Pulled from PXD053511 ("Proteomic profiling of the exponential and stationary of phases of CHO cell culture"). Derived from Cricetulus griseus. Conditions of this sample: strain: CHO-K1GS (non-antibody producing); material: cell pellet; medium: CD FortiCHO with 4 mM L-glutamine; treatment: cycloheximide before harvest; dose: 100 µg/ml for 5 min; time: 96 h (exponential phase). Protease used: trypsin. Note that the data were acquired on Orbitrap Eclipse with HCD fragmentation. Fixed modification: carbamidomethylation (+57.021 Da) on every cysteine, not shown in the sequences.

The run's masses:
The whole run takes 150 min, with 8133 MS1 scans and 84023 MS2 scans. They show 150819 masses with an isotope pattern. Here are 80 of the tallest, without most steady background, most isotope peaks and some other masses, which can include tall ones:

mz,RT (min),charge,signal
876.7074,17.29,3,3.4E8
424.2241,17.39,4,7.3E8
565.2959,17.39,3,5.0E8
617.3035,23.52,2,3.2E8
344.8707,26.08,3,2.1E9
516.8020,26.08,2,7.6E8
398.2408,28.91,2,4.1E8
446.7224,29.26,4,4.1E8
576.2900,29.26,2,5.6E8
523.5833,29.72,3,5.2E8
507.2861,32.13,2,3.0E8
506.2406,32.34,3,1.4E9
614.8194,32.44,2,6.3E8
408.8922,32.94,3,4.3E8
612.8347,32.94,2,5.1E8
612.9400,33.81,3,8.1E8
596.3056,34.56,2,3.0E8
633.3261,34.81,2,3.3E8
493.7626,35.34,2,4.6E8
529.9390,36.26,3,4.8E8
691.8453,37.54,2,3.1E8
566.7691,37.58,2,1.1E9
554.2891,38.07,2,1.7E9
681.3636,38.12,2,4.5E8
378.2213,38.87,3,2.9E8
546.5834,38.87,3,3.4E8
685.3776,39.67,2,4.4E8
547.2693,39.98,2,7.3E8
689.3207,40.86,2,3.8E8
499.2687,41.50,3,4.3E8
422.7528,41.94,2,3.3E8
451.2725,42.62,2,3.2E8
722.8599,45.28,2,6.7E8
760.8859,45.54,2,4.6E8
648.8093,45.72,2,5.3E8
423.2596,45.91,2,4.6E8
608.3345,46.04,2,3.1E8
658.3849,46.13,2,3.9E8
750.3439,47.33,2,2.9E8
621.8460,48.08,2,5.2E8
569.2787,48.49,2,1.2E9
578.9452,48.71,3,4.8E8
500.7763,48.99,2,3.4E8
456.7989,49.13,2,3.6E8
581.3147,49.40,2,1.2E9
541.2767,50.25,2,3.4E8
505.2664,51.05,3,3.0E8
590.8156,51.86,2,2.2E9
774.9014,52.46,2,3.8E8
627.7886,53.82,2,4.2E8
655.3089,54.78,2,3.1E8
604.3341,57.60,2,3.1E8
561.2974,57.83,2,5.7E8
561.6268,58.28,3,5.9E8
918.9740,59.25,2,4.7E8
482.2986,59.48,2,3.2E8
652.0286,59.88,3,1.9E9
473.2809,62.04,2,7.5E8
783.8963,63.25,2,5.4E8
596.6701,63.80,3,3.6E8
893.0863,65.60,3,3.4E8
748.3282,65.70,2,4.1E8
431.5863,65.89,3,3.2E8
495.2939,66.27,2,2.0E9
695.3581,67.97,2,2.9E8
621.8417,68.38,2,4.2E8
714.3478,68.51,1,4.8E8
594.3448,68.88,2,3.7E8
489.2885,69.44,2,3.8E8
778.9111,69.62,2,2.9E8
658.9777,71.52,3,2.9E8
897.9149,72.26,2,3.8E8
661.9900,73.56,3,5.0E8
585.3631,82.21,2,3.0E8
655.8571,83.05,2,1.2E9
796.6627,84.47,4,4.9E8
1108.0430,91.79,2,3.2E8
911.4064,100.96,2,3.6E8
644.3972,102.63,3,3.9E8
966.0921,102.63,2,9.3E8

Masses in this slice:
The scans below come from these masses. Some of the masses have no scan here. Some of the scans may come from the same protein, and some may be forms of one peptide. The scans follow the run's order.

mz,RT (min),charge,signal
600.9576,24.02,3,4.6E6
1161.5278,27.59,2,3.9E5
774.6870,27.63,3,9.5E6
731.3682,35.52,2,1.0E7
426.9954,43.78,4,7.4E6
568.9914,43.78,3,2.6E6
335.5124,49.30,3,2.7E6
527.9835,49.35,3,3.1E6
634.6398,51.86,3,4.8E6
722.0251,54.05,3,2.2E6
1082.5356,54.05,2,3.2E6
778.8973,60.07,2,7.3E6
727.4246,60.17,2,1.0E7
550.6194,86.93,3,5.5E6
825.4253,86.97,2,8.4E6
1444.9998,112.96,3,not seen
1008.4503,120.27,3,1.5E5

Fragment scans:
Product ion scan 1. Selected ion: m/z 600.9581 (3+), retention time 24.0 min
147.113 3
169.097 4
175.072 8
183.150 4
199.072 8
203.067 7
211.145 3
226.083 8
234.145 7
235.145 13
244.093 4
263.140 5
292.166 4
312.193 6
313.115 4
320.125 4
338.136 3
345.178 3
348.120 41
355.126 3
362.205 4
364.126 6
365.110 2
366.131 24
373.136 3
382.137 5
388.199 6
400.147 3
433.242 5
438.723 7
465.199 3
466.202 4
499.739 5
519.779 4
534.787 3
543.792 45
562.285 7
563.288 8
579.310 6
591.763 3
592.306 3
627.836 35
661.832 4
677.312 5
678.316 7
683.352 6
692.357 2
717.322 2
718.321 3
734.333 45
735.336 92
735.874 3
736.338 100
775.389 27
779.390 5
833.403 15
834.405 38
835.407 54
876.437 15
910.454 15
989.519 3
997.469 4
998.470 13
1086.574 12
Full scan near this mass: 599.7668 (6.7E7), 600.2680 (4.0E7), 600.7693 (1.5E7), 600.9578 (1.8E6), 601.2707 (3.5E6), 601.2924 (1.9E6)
Fragment assignments:
775.389 → y(6)
388.199 → y(6)++
876.437 → y(7)
438.723 → y(7)++
989.519 → y(8)
1086.574 → y(9)
543.792 → y(9)++
579.310 → y(10)++
627.836 → y(11)++
692.357 → y(12)++
735.874 → y(13)++
779.390 → y(14)++
244.093 → b(2)
534.787 → y(9)-H2O++
683.352 → y(12)-H2O++
226.083 → b(2)-H2O
313.115 → b(3)-H2O
400.147 → b(4)-H2O
312.193 → int. PIT
Peptide call: ENSSEPAPITPTCNKR
P(correct): 0.99
Competing matches: none
Source protein: Ribosomal RNA processing protein 1 homolog B isoform X2 (Rrp1b, A0A8C2LUX2)

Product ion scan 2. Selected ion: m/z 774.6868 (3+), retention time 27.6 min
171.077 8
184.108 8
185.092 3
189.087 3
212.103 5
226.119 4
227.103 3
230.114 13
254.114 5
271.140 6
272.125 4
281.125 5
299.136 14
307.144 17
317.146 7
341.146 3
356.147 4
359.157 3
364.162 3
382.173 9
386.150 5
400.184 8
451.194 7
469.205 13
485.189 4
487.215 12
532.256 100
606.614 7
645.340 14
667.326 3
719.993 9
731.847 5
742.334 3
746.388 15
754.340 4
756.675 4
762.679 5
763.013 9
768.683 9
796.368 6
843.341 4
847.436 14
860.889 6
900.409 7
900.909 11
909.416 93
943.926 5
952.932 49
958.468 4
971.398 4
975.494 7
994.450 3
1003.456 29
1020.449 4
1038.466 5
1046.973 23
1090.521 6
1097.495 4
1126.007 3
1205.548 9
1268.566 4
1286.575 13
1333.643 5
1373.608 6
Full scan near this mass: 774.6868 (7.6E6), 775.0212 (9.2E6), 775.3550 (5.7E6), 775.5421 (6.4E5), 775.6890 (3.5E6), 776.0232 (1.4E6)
Fragment assignments:
307.144 → y(2)
532.256 → y(4)
645.340 → y(5)
746.388 → y(6)
847.436 → y(7)
975.494 → y(8)
1090.521 → y(9)
1205.548 → y(10)
1333.643 → y(11)
667.326 → y(11)++
731.847 → y(12)++
796.368 → y(13)++
860.889 → y(14)++
909.416 → y(15)++
952.932 → y(16)++
1003.456 → y(17)++
1046.973 → y(18)++
1097.495 → y(19)++
1126.007 → y(20)++
230.114 → b(3)
317.146 → b(4)
958.468 → y(8)-NH3
900.409 → y(15)-H2O++
900.909 → y(15)-NH3++
943.926 → y(16)-H2O++
994.450 → y(17)-H2O++
1038.466 → y(18)-NH3++
212.103 → b(3)-H2O
299.136 → b(4)-H2O
400.184 → b(5)-H2O
487.215 → b(6)-H2O
971.398 → b(10)-H2O
768.683 → precursor-H2O+++
171.077 → int. TS-H2O
185.092 → int. SP
189.087 → int. TS
226.119 → int. PQ
227.103 → int. PE
356.147 → int. PEE
359.157 → int. KDD
386.150 → int. PQC
485.189 → int. PEEE
Peptide call: AGTSTSPEEEKDDQTTLPQCK
P(correct): 0.99
Competing matches: none
Source protein: Ribosomal RNA processing protein 1 homolog B isoform X2 (Rrp1b, A0A8C2LUX2)

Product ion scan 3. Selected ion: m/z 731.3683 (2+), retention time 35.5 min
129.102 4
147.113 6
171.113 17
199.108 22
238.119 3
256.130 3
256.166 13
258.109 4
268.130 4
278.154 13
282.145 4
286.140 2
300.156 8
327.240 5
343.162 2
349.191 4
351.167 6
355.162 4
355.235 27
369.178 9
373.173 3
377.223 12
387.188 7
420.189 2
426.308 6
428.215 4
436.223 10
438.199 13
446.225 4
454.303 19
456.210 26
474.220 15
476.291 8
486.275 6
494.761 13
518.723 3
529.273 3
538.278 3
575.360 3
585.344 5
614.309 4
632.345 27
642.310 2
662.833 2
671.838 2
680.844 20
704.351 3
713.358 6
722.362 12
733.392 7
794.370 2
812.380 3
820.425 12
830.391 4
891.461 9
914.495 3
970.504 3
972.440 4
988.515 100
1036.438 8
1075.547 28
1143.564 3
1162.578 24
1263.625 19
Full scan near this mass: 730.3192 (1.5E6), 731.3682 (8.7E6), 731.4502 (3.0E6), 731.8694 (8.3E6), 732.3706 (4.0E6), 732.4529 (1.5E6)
Fragment assignments:
147.113 → y(1)
278.154 → y(2)
349.191 → y(3)
436.223 → y(4)
632.345 → y(6)
733.392 → y(7)
820.425 → y(8)
891.461 → y(9)
988.515 → y(10)
494.761 → y(10)++
1075.547 → y(11)
538.278 → y(11)++
1162.578 → y(12)
1263.625 → y(13)
680.844 → y(14)++
199.108 → b(2)
300.156 → b(3)
387.188 → b(4)
474.220 → b(5)
642.310 → b(7)
830.391 → b(9)
129.102 → y(1)-H2O
970.504 → y(10)-H2O
529.273 → y(11)-H2O++
671.838 → y(14)-H2O++
282.145 → b(3)-H2O
369.178 → b(4)-H2O
456.210 → b(5)-H2O
812.380 → b(9)-H2O
171.113 → a(2)
446.225 → a(5)
722.362 → precursor-H2O++
238.119 → int. SPA-H2O
256.130 → int. SPA
268.130 → int. PTS-H2O
286.140 → int. PTS
343.162 → int. SSPA
373.173 → int. PTSS
Peptide call: TPTSSPASTPVSAMK
P(correct): 0.99
Competing matches: none
Source protein: Ribosomal RNA processing protein 1 homolog B isoform X2 (Rrp1b, A0A8C2LUX2)

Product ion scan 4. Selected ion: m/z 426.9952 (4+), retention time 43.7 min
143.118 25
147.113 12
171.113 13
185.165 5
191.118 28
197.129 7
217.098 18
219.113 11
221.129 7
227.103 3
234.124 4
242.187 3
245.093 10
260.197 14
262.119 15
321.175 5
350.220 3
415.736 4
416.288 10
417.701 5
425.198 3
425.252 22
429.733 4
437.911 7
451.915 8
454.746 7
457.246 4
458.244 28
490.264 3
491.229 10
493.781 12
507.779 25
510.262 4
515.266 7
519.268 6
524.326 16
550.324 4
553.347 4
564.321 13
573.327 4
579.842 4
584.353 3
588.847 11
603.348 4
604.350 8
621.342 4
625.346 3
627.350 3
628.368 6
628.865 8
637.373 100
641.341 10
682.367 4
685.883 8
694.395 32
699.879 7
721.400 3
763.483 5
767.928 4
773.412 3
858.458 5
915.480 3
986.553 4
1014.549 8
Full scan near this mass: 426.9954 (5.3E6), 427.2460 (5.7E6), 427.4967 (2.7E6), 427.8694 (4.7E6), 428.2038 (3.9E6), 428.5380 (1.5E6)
Fragment assignments:
147.113 → y(1)
260.197 → y(2)
416.288 → y(4)
553.347 → y(5)
763.483 → y(7)
524.326 → y(9)++
588.847 → y(10)++
637.373 → y(11)++
425.252 → y(11)+++
694.395 → y(12)++
767.928 → y(13)++
171.113 → b(2)
242.187 → y(2)-H2O
579.842 → y(10)-H2O++
628.368 → y(11)-H2O++
628.865 → y(11)-NH3++
685.883 → y(12)-NH3++
143.118 → a(2)
191.118 → int. AF-CO
219.113 → int. AF
227.103 → int. PE
234.124 → int. FN-CO
262.119 → int. FN
721.400 → int. PEQRPL
Peptide call: VAFNPEQRPLHGVLK
P(correct): 0.99
Competing matches: none
Source protein: Ribosomal RNA processing protein 1 homolog B isoform X2 (Rrp1b, A0A8C2LUX2)

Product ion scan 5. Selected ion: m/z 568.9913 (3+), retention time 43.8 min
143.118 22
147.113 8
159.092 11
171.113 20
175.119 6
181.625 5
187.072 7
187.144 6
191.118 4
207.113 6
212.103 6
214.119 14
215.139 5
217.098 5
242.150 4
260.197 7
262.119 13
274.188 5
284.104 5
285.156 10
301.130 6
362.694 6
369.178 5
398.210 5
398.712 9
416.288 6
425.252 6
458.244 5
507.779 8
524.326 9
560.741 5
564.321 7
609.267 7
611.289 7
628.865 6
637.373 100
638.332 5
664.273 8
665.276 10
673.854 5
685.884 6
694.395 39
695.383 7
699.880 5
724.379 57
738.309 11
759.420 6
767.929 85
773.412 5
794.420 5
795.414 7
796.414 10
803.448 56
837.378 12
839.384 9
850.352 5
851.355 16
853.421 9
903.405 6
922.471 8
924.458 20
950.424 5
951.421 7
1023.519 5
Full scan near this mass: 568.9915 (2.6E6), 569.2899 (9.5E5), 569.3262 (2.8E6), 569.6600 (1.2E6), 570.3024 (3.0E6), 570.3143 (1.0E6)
The same neutral mass as scan 4, at another charge and at about the same time. Shared peaks include that scan's b(2), y(1), y(2), y(4), y(9)++, y(11)++, y(12)++ and y(13)++.
Fragment assignments:
147.113 → y(1)
260.197 → y(2)
416.288 → y(4)
524.326 → y(9)++
637.373 → y(11)++
694.395 → y(12)++
767.929 → y(13)++
803.448 → y(14)++
171.113 → b(2)
673.854 → b(12)++
628.865 → y(11)-NH3++
685.884 → y(12)-NH3++
759.420 → y(13)-NH3++
143.118 → a(2)
212.103 → int. NP
262.119 → int. FN
Peptide call: VAFNPEQRPLHGVLK
P(correct): 0.99
Competing matches: none
Source protein: Ribosomal RNA processing protein 1 homolog B isoform X2 (Rrp1b, A0A8C2LUX2)

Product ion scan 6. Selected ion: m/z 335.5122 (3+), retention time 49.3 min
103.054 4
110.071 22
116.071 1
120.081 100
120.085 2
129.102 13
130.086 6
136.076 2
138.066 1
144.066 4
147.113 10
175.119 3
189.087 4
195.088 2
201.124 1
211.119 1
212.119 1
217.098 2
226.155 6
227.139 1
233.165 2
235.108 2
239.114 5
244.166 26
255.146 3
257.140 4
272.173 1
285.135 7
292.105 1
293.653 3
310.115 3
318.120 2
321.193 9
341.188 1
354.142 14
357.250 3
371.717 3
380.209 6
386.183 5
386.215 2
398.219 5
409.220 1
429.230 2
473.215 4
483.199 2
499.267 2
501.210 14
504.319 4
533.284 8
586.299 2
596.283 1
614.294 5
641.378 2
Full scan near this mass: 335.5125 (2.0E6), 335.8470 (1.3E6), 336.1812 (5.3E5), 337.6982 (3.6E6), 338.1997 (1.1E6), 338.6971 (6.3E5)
Fragment assignments:
147.113 → y(1)
244.166 → y(2)
357.250 → y(3)
504.319 → y(4)
641.378 → y(5)
321.193 → y(5)++
371.717 → y(6)++
429.230 → y(7)++
501.210 → b(4)
129.102 → y(1)-H2O
130.086 → y(1)-NH3
226.155 → y(2)-H2O
227.139 → y(2)-NH3
483.199 → b(4)-H2O
235.108 → a(2)
473.215 → a(4)
211.119 → int. TH-CO
239.114 → int. TH
257.140 → int. HF-CO
285.135 → int. HF
354.142 → int. DTH
386.183 → int. THF
398.219 → int. HFL
499.267 → int. THFL
110.071 → immonium H
120.081 → immonium F
Peptide call: FDTHFLPK
P(correct): 0.99
Competing matches: none
Source protein: Ribosomal RNA processing protein 1 homolog B isoform X2 (Rrp1b, A0A8C2LUX2)

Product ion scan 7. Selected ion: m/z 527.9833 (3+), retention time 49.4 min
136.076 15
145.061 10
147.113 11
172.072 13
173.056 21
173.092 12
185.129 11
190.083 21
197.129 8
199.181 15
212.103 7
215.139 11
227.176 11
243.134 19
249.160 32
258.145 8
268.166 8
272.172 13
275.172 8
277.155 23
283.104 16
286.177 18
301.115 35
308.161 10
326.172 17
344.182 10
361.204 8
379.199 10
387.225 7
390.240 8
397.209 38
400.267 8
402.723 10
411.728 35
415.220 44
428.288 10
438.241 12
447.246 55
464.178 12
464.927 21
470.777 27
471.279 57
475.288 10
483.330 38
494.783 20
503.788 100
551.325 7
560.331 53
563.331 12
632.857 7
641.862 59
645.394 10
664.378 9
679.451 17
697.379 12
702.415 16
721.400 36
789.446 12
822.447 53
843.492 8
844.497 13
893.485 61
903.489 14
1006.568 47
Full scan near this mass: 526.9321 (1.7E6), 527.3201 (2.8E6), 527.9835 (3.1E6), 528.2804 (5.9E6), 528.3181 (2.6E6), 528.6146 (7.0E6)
Fragment assignments:
147.113 → y(1)
275.172 → y(2)
475.288 → y(4)
645.394 → y(6)
702.415 → y(7)
789.446 → y(8)
903.489 → y(9)
483.330 → b(5)
679.451 → b(7)
258.145 → y(2)-NH3
286.177 → y(5)-NH3++
Peptide call: KLGALPVNSGGLTVQK
P(correct): 0.90
Competing matches: none
Source protein: Ribosomal RNA processing protein 1 homolog B isoform X2 (Rrp1b, A0A8C2LUX2)
Likely also present: DGQYILATGTYKPR, charge 3, m/z 528.28; its peaks: b(2) 173.056, y(2) 272.172, b(3) 301.115, y(3) 400.267, b(4) 464.178, y(4) 563.331, y(5) 664.378, y(6) 721.400, y(7) 822.447, y(8) 893.485, y(9) 1006.568

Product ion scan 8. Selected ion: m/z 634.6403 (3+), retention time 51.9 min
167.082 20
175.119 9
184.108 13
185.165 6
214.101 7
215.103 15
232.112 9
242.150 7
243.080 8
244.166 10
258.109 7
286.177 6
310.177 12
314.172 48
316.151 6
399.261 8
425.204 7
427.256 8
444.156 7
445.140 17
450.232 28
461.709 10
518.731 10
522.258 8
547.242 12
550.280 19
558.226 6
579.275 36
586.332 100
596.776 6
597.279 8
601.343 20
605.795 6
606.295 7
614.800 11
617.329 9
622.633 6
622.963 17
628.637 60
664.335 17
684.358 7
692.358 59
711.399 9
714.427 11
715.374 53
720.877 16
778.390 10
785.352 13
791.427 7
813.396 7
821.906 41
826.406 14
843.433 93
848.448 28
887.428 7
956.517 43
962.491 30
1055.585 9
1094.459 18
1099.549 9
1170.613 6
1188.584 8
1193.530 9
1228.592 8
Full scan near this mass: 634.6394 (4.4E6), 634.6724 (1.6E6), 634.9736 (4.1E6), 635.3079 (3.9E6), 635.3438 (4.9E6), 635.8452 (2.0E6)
Fragment assignments:
175.119 → y(1)
450.232 → y(4)
579.275 → y(5)
692.358 → y(6)
791.427 → y(7)
848.448 → y(8)
962.491 → y(9)
1099.549 → y(10)
550.280 → y(10)++
1228.592 → y(11)
614.800 → y(11)++
664.335 → y(12)++
720.877 → y(13)++
778.390 → y(14)++
821.906 → y(15)++
887.428 → y(16)++
605.795 → y(11)-H2O++
813.396 → y(15)-NH3++
243.080 → b(2)-NH3
444.156 → b(4)-H2O
445.140 → b(4)-NH3
558.226 → b(5)-NH3
785.352 → b(7)-H2O
461.709 → b(8)-H2O++
518.731 → b(9)-H2O++
1094.459 → b(10)-NH3
547.242 → b(10)-H2O++
1193.530 → b(11)-NH3
596.776 → b(11)-H2O++
232.112 → a(2)
628.637 → precursor-H2O+++
316.151 → int. SDL
597.279 → b(11)-H2O++ 13C
606.295 → y(11)-H2O++ 13C
Peptide call: QMSDLVEHNGVLESSTR
P(correct): 0.99
Competing matches: none
Source protein: Ribosomal RNA processing protein 1 homolog B isoform X2 (Rrp1b, A0A8C2LUX2)
Likely also present: VDVIQEPGLSGR, charge 2, m/z 635.34; its peaks: b(2) 215.103, b(3) 314.172, b(4) 427.256, y(6) 586.332, b(6) 684.358, y(7) 715.374, y(8) 843.433, y(9) 956.517, y(10) 1055.585, y(11) 1170.613

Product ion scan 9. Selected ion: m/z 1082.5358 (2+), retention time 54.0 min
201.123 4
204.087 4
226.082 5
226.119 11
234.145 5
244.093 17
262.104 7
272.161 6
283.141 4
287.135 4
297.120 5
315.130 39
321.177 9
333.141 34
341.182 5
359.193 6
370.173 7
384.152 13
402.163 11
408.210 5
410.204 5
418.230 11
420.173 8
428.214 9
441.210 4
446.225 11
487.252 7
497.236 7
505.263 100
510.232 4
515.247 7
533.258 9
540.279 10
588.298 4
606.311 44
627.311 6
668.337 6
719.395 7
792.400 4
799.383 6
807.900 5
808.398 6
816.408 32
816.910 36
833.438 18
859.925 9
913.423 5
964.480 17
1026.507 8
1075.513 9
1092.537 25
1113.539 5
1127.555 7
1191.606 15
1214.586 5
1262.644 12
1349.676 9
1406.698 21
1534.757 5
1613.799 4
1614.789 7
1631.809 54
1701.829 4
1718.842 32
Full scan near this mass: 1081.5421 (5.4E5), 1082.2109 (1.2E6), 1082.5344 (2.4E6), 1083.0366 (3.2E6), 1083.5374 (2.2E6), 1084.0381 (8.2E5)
Fragment assignments:
234.145 → y(2)
321.177 → y(3)
408.210 → y(4)
505.263 → y(5)
606.311 → y(6)
719.395 → y(7)
833.438 → y(8)
964.480 → y(9)
1092.537 → y(10)
1191.606 → y(11)
1262.644 → y(12)
1349.676 → y(13)
1406.698 → y(14)
1534.757 → y(15)
1631.809 → y(16)
816.408 → y(16)++
1718.842 → y(17)
859.925 → y(17)++
262.104 → b(3)
333.141 → b(4)
446.225 → b(5)
533.258 → b(6)
487.252 → y(5)-H2O
588.298 → y(6)-H2O
1075.513 → y(10)-NH3
1613.799 → y(16)-H2O
1614.789 → y(16)-NH3
807.900 → y(16)-NH3++
1701.829 → y(17)-NH3
244.093 → b(3)-H2O
315.130 → b(4)-H2O
428.214 → b(5)-H2O
515.247 → b(6)-H2O
418.230 → a(5)
201.123 → int. IS
226.119 → int. PQ
272.161 → int. SAI
283.141 → int. PQG
359.193 → int. SSAI
370.173 → int. SPQG
441.210 → int. PQGSA
540.279 → int. PQGSAV
808.398 → y(16)-NH3++ 13C
816.910 → y(16)++ 13C
Peptide call: SSSAISPQGSAVQMNITPSSSK
P(correct): 0.99
Competing matches: none
Source protein: Ribosomal RNA processing protein 1 homolog B isoform X2 (Rrp1b, A0A8C2LUX2)

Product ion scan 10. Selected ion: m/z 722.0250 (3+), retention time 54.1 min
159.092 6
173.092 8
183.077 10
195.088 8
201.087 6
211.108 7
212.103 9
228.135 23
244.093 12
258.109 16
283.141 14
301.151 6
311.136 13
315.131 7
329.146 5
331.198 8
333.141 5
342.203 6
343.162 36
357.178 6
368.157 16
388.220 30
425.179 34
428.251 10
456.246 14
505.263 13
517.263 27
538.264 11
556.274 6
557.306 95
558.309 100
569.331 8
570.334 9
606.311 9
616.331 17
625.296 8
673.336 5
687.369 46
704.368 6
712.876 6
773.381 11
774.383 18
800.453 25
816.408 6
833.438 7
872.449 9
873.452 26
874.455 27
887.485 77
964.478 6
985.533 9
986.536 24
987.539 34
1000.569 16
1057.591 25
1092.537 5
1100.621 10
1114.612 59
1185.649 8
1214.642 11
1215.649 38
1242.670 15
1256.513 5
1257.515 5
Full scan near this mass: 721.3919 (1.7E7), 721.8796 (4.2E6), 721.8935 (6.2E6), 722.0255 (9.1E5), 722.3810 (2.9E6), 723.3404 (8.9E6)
The same neutral mass as scan 9, at another charge and at about the same time. The peaks in common include that scan's b(4), y(5), y(6), y(8), y(9), y(10) and y(16)++.
Fragment assignments:
505.263 → y(5)
606.311 → y(6)
833.438 → y(8)
964.478 → y(9)
1092.537 → y(10)
816.408 → y(16)++
333.141 → b(4)
538.264 → y(10)-NH3++
244.093 → b(3)-H2O
315.131 → b(4)-H2O
Peptide call: SSSAISPQGSAVQMNITPSSSK
P(correct): 0.90
Competing matches: none
Source protein: Ribosomal RNA processing protein 1 homolog B isoform X2 (Rrp1b, A0A8C2LUX2)
Likely also present: VQDILVTDPPTSR, charge 2, m/z 720.89; its peaks: b(2) 228.135, b(3) 343.162, b(4) 456.246, y(5) 557.306, b(5) 569.331, y(7) 773.381, y(8) 872.449, y(9) 985.533

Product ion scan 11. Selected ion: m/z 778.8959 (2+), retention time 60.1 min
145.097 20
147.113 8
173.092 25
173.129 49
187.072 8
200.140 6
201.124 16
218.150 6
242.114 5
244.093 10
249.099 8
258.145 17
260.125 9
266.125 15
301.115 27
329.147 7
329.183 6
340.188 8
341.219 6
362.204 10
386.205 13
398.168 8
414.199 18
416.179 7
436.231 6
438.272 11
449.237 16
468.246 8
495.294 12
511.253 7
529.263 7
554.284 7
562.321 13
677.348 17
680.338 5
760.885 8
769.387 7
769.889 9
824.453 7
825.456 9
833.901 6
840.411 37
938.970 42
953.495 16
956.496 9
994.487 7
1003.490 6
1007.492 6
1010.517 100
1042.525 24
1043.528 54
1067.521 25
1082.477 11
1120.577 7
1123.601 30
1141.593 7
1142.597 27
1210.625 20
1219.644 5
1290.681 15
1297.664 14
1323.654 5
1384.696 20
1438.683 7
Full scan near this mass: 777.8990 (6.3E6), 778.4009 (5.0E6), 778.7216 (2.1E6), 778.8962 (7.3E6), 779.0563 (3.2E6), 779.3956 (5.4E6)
Fragment assignments:
147.113 → y(1)
362.204 → y(3)
449.237 → y(4)
562.321 → y(5)
677.348 → y(6)
840.411 → y(7)
953.495 → y(8)
1010.517 → y(9)
1123.601 → y(10)
1210.625 → y(11)
1297.664 → y(12)
1384.696 → y(13)
173.092 → b(2)
260.125 → b(3)
258.145 → y(2)-NH3
468.246 → y(8)-H2O++
242.114 → b(3)-H2O
329.147 → b(4)-H2O
416.179 → b(5)-H2O
529.263 → b(6)-H2O
145.097 → a(2)
769.889 → precursor-H2O++
Peptide call: TASSSLGLYDLSSQK
P(correct): 0.99
Competing matches: none
Source protein: Ribosomal RNA processing protein 1 homolog B isoform X2 (Rrp1b, A0A8C2LUX2)
Likely also present: SLGAEPLEVDLKESGEGQGGYAK, charge 3, m/z 778.72; its peaks: b(2) 201.124, y(2) 218.150, b(4) 329.183, y(7) 680.338, y(11) 1082.477, y(13) 1323.654, y(14) 1438.683

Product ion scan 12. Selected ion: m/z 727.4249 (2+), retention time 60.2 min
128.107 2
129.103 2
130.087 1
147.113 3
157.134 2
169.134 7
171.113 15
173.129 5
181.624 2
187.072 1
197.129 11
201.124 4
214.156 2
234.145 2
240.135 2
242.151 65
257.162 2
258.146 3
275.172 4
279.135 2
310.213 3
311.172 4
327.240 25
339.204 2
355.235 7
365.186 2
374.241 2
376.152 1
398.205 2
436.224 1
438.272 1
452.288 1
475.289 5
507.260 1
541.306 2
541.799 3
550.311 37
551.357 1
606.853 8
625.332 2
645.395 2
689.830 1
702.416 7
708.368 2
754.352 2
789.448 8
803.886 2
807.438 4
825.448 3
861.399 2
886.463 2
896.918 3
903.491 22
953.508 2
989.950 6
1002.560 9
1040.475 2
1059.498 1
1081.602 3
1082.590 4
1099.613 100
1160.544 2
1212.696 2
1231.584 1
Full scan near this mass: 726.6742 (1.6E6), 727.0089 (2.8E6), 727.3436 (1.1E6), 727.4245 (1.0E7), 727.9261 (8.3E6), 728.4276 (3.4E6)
Relative to scan 7, this peptide measures about 128.09 Da lighter. Shared peaks include scan 7's y(1), y(2), y(4), y(6), y(7), y(8) and y(9). Shifted by that mass: scan 7's b(5) to 355.235 (b(4) here), b(7) to 551.357 (b(6) here).
Fragment assignments:
147.113 → y(1)
275.172 → y(2)
374.241 → y(3)
475.289 → y(4)
645.395 → y(6)
702.416 → y(7)
789.448 → y(8)
903.491 → y(9)
1002.560 → y(10)
1099.613 → y(11)
550.311 → y(11)++
1212.696 → y(12)
606.853 → y(12)++
171.113 → b(2)
242.151 → b(3)
355.235 → b(4)
452.288 → b(5)
551.357 → b(6)
129.103 → y(1)-H2O
130.087 → y(1)-NH3
257.162 → y(2)-H2O
258.146 → y(2)-NH3
886.463 → y(9)-NH3
1081.602 → y(11)-H2O
1082.590 → y(11)-NH3
541.306 → y(11)-H2O++
541.799 → y(11)-NH3++
214.156 → a(3)
327.240 → a(4)
169.134 → int. PV-CO
173.129 → int. TV-CO
197.129 → int. PV
201.124 → int. TV
310.213 → int. LPV
311.172 → int. PVN
339.204 → int. GALP
398.205 → int. PVNS
Peptide call: LGALPVNSGGLTVQK
P(correct): 0.99
Competing matches: none
Source protein: Ribosomal RNA processing protein 1 homolog B isoform X2 (Rrp1b, A0A8C2LUX2)

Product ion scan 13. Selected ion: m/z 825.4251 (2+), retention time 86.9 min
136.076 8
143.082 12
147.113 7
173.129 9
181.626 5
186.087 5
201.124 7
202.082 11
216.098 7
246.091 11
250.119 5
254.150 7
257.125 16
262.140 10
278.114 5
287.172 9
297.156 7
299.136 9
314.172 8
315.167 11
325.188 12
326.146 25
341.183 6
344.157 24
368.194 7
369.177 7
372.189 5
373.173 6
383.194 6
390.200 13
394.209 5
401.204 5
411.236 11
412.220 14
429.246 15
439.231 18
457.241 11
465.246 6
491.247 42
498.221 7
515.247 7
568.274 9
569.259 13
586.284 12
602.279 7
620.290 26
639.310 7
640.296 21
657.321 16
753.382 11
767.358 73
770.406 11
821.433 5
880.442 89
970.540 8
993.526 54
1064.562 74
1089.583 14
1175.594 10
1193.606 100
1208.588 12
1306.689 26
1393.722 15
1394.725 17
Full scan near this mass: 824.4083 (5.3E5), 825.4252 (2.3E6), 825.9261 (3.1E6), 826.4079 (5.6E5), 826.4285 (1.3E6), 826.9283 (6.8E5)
Fragment assignments:
147.113 → y(1)
262.140 → y(2)
390.200 → y(3)
491.247 → y(4)
620.290 → y(5)
767.358 → y(6)
880.442 → y(7)
993.526 → y(8)
1064.562 → y(9)
1193.606 → y(10)
1306.689 → y(11)
1393.722 → y(12)
143.082 → b(2)
257.125 → b(3)
344.157 → b(4)
457.241 → b(5)
586.284 → b(6)
657.321 → b(7)
770.406 → b(8)
372.189 → y(3)-H2O
373.173 → y(3)-NH3
602.279 → y(5)-H2O
1175.594 → y(10)-H2O
326.146 → b(4)-H2O
439.231 → b(5)-H2O
568.274 → b(6)-H2O
569.259 → b(6)-NH3
639.310 → b(7)-H2O
640.296 → b(7)-NH3
753.382 → b(8)-NH3
429.246 → a(5)
173.129 → int. SL-CO
186.087 → int. AN
201.124 → int. SL
202.082 → int. NS
297.156 → int. NSL-H2O
314.172 → int. LEA
315.167 → int. NSL
401.204 → int. SLEA
1394.725 → y(12) 13C
Peptide call: AANSLEALIFETQDK
P(correct): 0.75
Competing matches: none of these, probability 0.25

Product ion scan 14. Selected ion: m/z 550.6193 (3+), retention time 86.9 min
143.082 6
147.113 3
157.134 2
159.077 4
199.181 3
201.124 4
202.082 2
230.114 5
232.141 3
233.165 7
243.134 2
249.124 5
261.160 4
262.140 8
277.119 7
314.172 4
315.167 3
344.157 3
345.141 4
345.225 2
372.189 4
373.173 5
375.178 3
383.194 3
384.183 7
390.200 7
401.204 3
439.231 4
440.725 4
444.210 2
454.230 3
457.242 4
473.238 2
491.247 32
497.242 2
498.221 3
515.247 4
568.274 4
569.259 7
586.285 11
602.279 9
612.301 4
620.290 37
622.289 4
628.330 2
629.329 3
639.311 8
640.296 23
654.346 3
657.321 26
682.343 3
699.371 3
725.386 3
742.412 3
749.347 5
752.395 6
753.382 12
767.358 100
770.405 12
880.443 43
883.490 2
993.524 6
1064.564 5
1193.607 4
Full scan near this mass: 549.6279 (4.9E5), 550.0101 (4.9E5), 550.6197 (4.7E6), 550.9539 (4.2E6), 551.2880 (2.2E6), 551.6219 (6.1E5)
Fragment assignments:
147.113 → y(1)
262.140 → y(2)
390.200 → y(3)
491.247 → y(4)
620.290 → y(5)
767.358 → y(6)
384.183 → y(6)++
880.443 → y(7)
440.725 → y(7)++
993.524 → y(8)
1064.564 → y(9)
1193.607 → y(10)
143.082 → b(2)
344.157 → b(4)
457.242 → b(5)
586.285 → b(6)
657.321 → b(7)
770.405 → b(8)
883.490 → b(9)
372.189 → y(3)-H2O
373.173 → y(3)-NH3
473.238 → y(4)-H2O
602.279 → y(5)-H2O
749.347 → y(6)-H2O
375.178 → y(6)-H2O++
439.231 → b(5)-H2O
568.274 → b(6)-H2O
569.259 → b(6)-NH3
639.311 → b(7)-H2O
640.296 → b(7)-NH3
752.395 → b(8)-H2O
753.382 → b(8)-NH3
629.329 → a(7)
742.412 → a(8)
201.124 → int. SL
202.082 → int. NS
230.114 → int. TQ
233.165 → int. IF-CO
243.134 → int. LE
249.124 → int. FE-CO
261.160 → int. IF
277.119 → int. FE
314.172 → int. LEA
315.167 → int. NSL
345.141 → int. TQD
401.204 → int. SLEA
444.210 → int. NSLE
Peptide call: AANSLEALIFETQDK
P(correct): 0.75
Competing matches: none of these, probability 0.25

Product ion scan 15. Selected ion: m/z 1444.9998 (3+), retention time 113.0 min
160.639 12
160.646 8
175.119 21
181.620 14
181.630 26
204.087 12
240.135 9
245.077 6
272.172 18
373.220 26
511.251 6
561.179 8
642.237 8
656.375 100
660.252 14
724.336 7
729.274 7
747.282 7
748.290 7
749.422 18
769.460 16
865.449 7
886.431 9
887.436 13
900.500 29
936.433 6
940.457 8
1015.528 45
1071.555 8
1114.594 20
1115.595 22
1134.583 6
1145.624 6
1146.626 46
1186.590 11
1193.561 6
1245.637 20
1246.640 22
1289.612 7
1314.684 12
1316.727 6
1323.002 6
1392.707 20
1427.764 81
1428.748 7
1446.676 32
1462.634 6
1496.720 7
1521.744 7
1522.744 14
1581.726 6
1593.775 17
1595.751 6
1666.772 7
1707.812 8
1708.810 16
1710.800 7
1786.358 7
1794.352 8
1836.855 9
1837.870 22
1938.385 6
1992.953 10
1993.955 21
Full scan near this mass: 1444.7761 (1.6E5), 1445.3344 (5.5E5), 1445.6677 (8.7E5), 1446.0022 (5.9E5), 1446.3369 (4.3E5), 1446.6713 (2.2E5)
Fragment assignments: none
Peptide call: none found

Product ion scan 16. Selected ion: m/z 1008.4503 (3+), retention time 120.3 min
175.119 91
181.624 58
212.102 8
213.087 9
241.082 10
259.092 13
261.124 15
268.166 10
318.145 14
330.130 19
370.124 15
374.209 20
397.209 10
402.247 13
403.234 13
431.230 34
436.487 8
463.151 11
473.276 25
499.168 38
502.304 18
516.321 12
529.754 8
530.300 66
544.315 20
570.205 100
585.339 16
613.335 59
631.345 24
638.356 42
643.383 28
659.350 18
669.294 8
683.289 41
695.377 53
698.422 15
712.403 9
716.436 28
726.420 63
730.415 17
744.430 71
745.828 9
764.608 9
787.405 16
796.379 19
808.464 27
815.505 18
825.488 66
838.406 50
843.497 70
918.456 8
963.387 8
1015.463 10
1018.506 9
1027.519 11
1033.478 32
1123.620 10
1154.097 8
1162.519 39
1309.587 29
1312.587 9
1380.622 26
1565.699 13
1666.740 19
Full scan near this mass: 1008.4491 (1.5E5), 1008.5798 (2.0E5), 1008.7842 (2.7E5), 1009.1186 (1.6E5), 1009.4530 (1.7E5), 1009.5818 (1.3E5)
Fragment assignments:
175.119 → y(1)
402.247 → y(3)
530.300 → y(4)
659.350 → y(5)
787.405 → y(6)
918.456 → y(7)
1033.478 → y(8)
1162.519 → y(9)
1309.587 → y(10)
1380.622 → y(11)
1565.699 → y(13)
1666.740 → y(14)
241.082 → b(2)
370.124 → b(3)
499.168 → b(4)
570.205 → b(5)
683.289 → b(6)
796.379 → b(7)
1015.463 → y(8)-H2O
213.087 → a(2)
330.130 → int. EEA
463.151 → int. SEMD
Peptide call: (pyro)-QEEEALLSEMDVTGQAFEDMQEQNIR
P(correct): 0.99
Competing matches: none
Source protein: E3 ubiquitin protein ligase (Rnf20, G3HJY1)

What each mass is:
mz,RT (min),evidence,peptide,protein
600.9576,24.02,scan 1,ENSSEPAPITPTCNKR,Rrp1b
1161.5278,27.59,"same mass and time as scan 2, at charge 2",AGTSTSPEEEKDDQTTLPQCK,Rrp1b
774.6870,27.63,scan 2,AGTSTSPEEEKDDQTTLPQCK,Rrp1b
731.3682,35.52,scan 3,TPTSSPASTPVSAMK,Rrp1b
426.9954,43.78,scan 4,VAFNPEQRPLHGVLK,Rrp1b
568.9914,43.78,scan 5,VAFNPEQRPLHGVLK,Rrp1b
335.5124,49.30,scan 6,FDTHFLPK,Rrp1b
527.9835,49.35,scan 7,KLGALPVNSGGLTVQK,Rrp1b
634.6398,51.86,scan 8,QMSDLVEHNGVLESSTR,Rrp1b
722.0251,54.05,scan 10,SSSAISPQGSAVQMNITPSSSK,Rrp1b
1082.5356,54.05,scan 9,SSSAISPQGSAVQMNITPSSSK,Rrp1b
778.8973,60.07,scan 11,TASSSLGLYDLSSQK,Rrp1b
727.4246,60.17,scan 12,LGALPVNSGGLTVQK,Rrp1b
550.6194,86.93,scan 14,AANSLEALIFETQDK (uncertain),-
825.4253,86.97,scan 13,AANSLEALIFETQDK (uncertain),-
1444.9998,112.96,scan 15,not assigned,-
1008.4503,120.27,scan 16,(pyro)-QEEEALLSEMDVTGQAFEDMQEQNIR,Rnf20

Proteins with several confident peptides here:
- Scans 1, 2, 3, 4, 5, 6, 7, 8, 9, 10, 11 and 12: 10 peptides of Ribosomal RNA processing protein 1 homolog B isoform X2 (Rrp1b, A0A8C2LUX2). These scans cover residues 453-468, 524-560, 566-580, 592-608, 632-639, 648-669 and 700-729 of its 745 residues.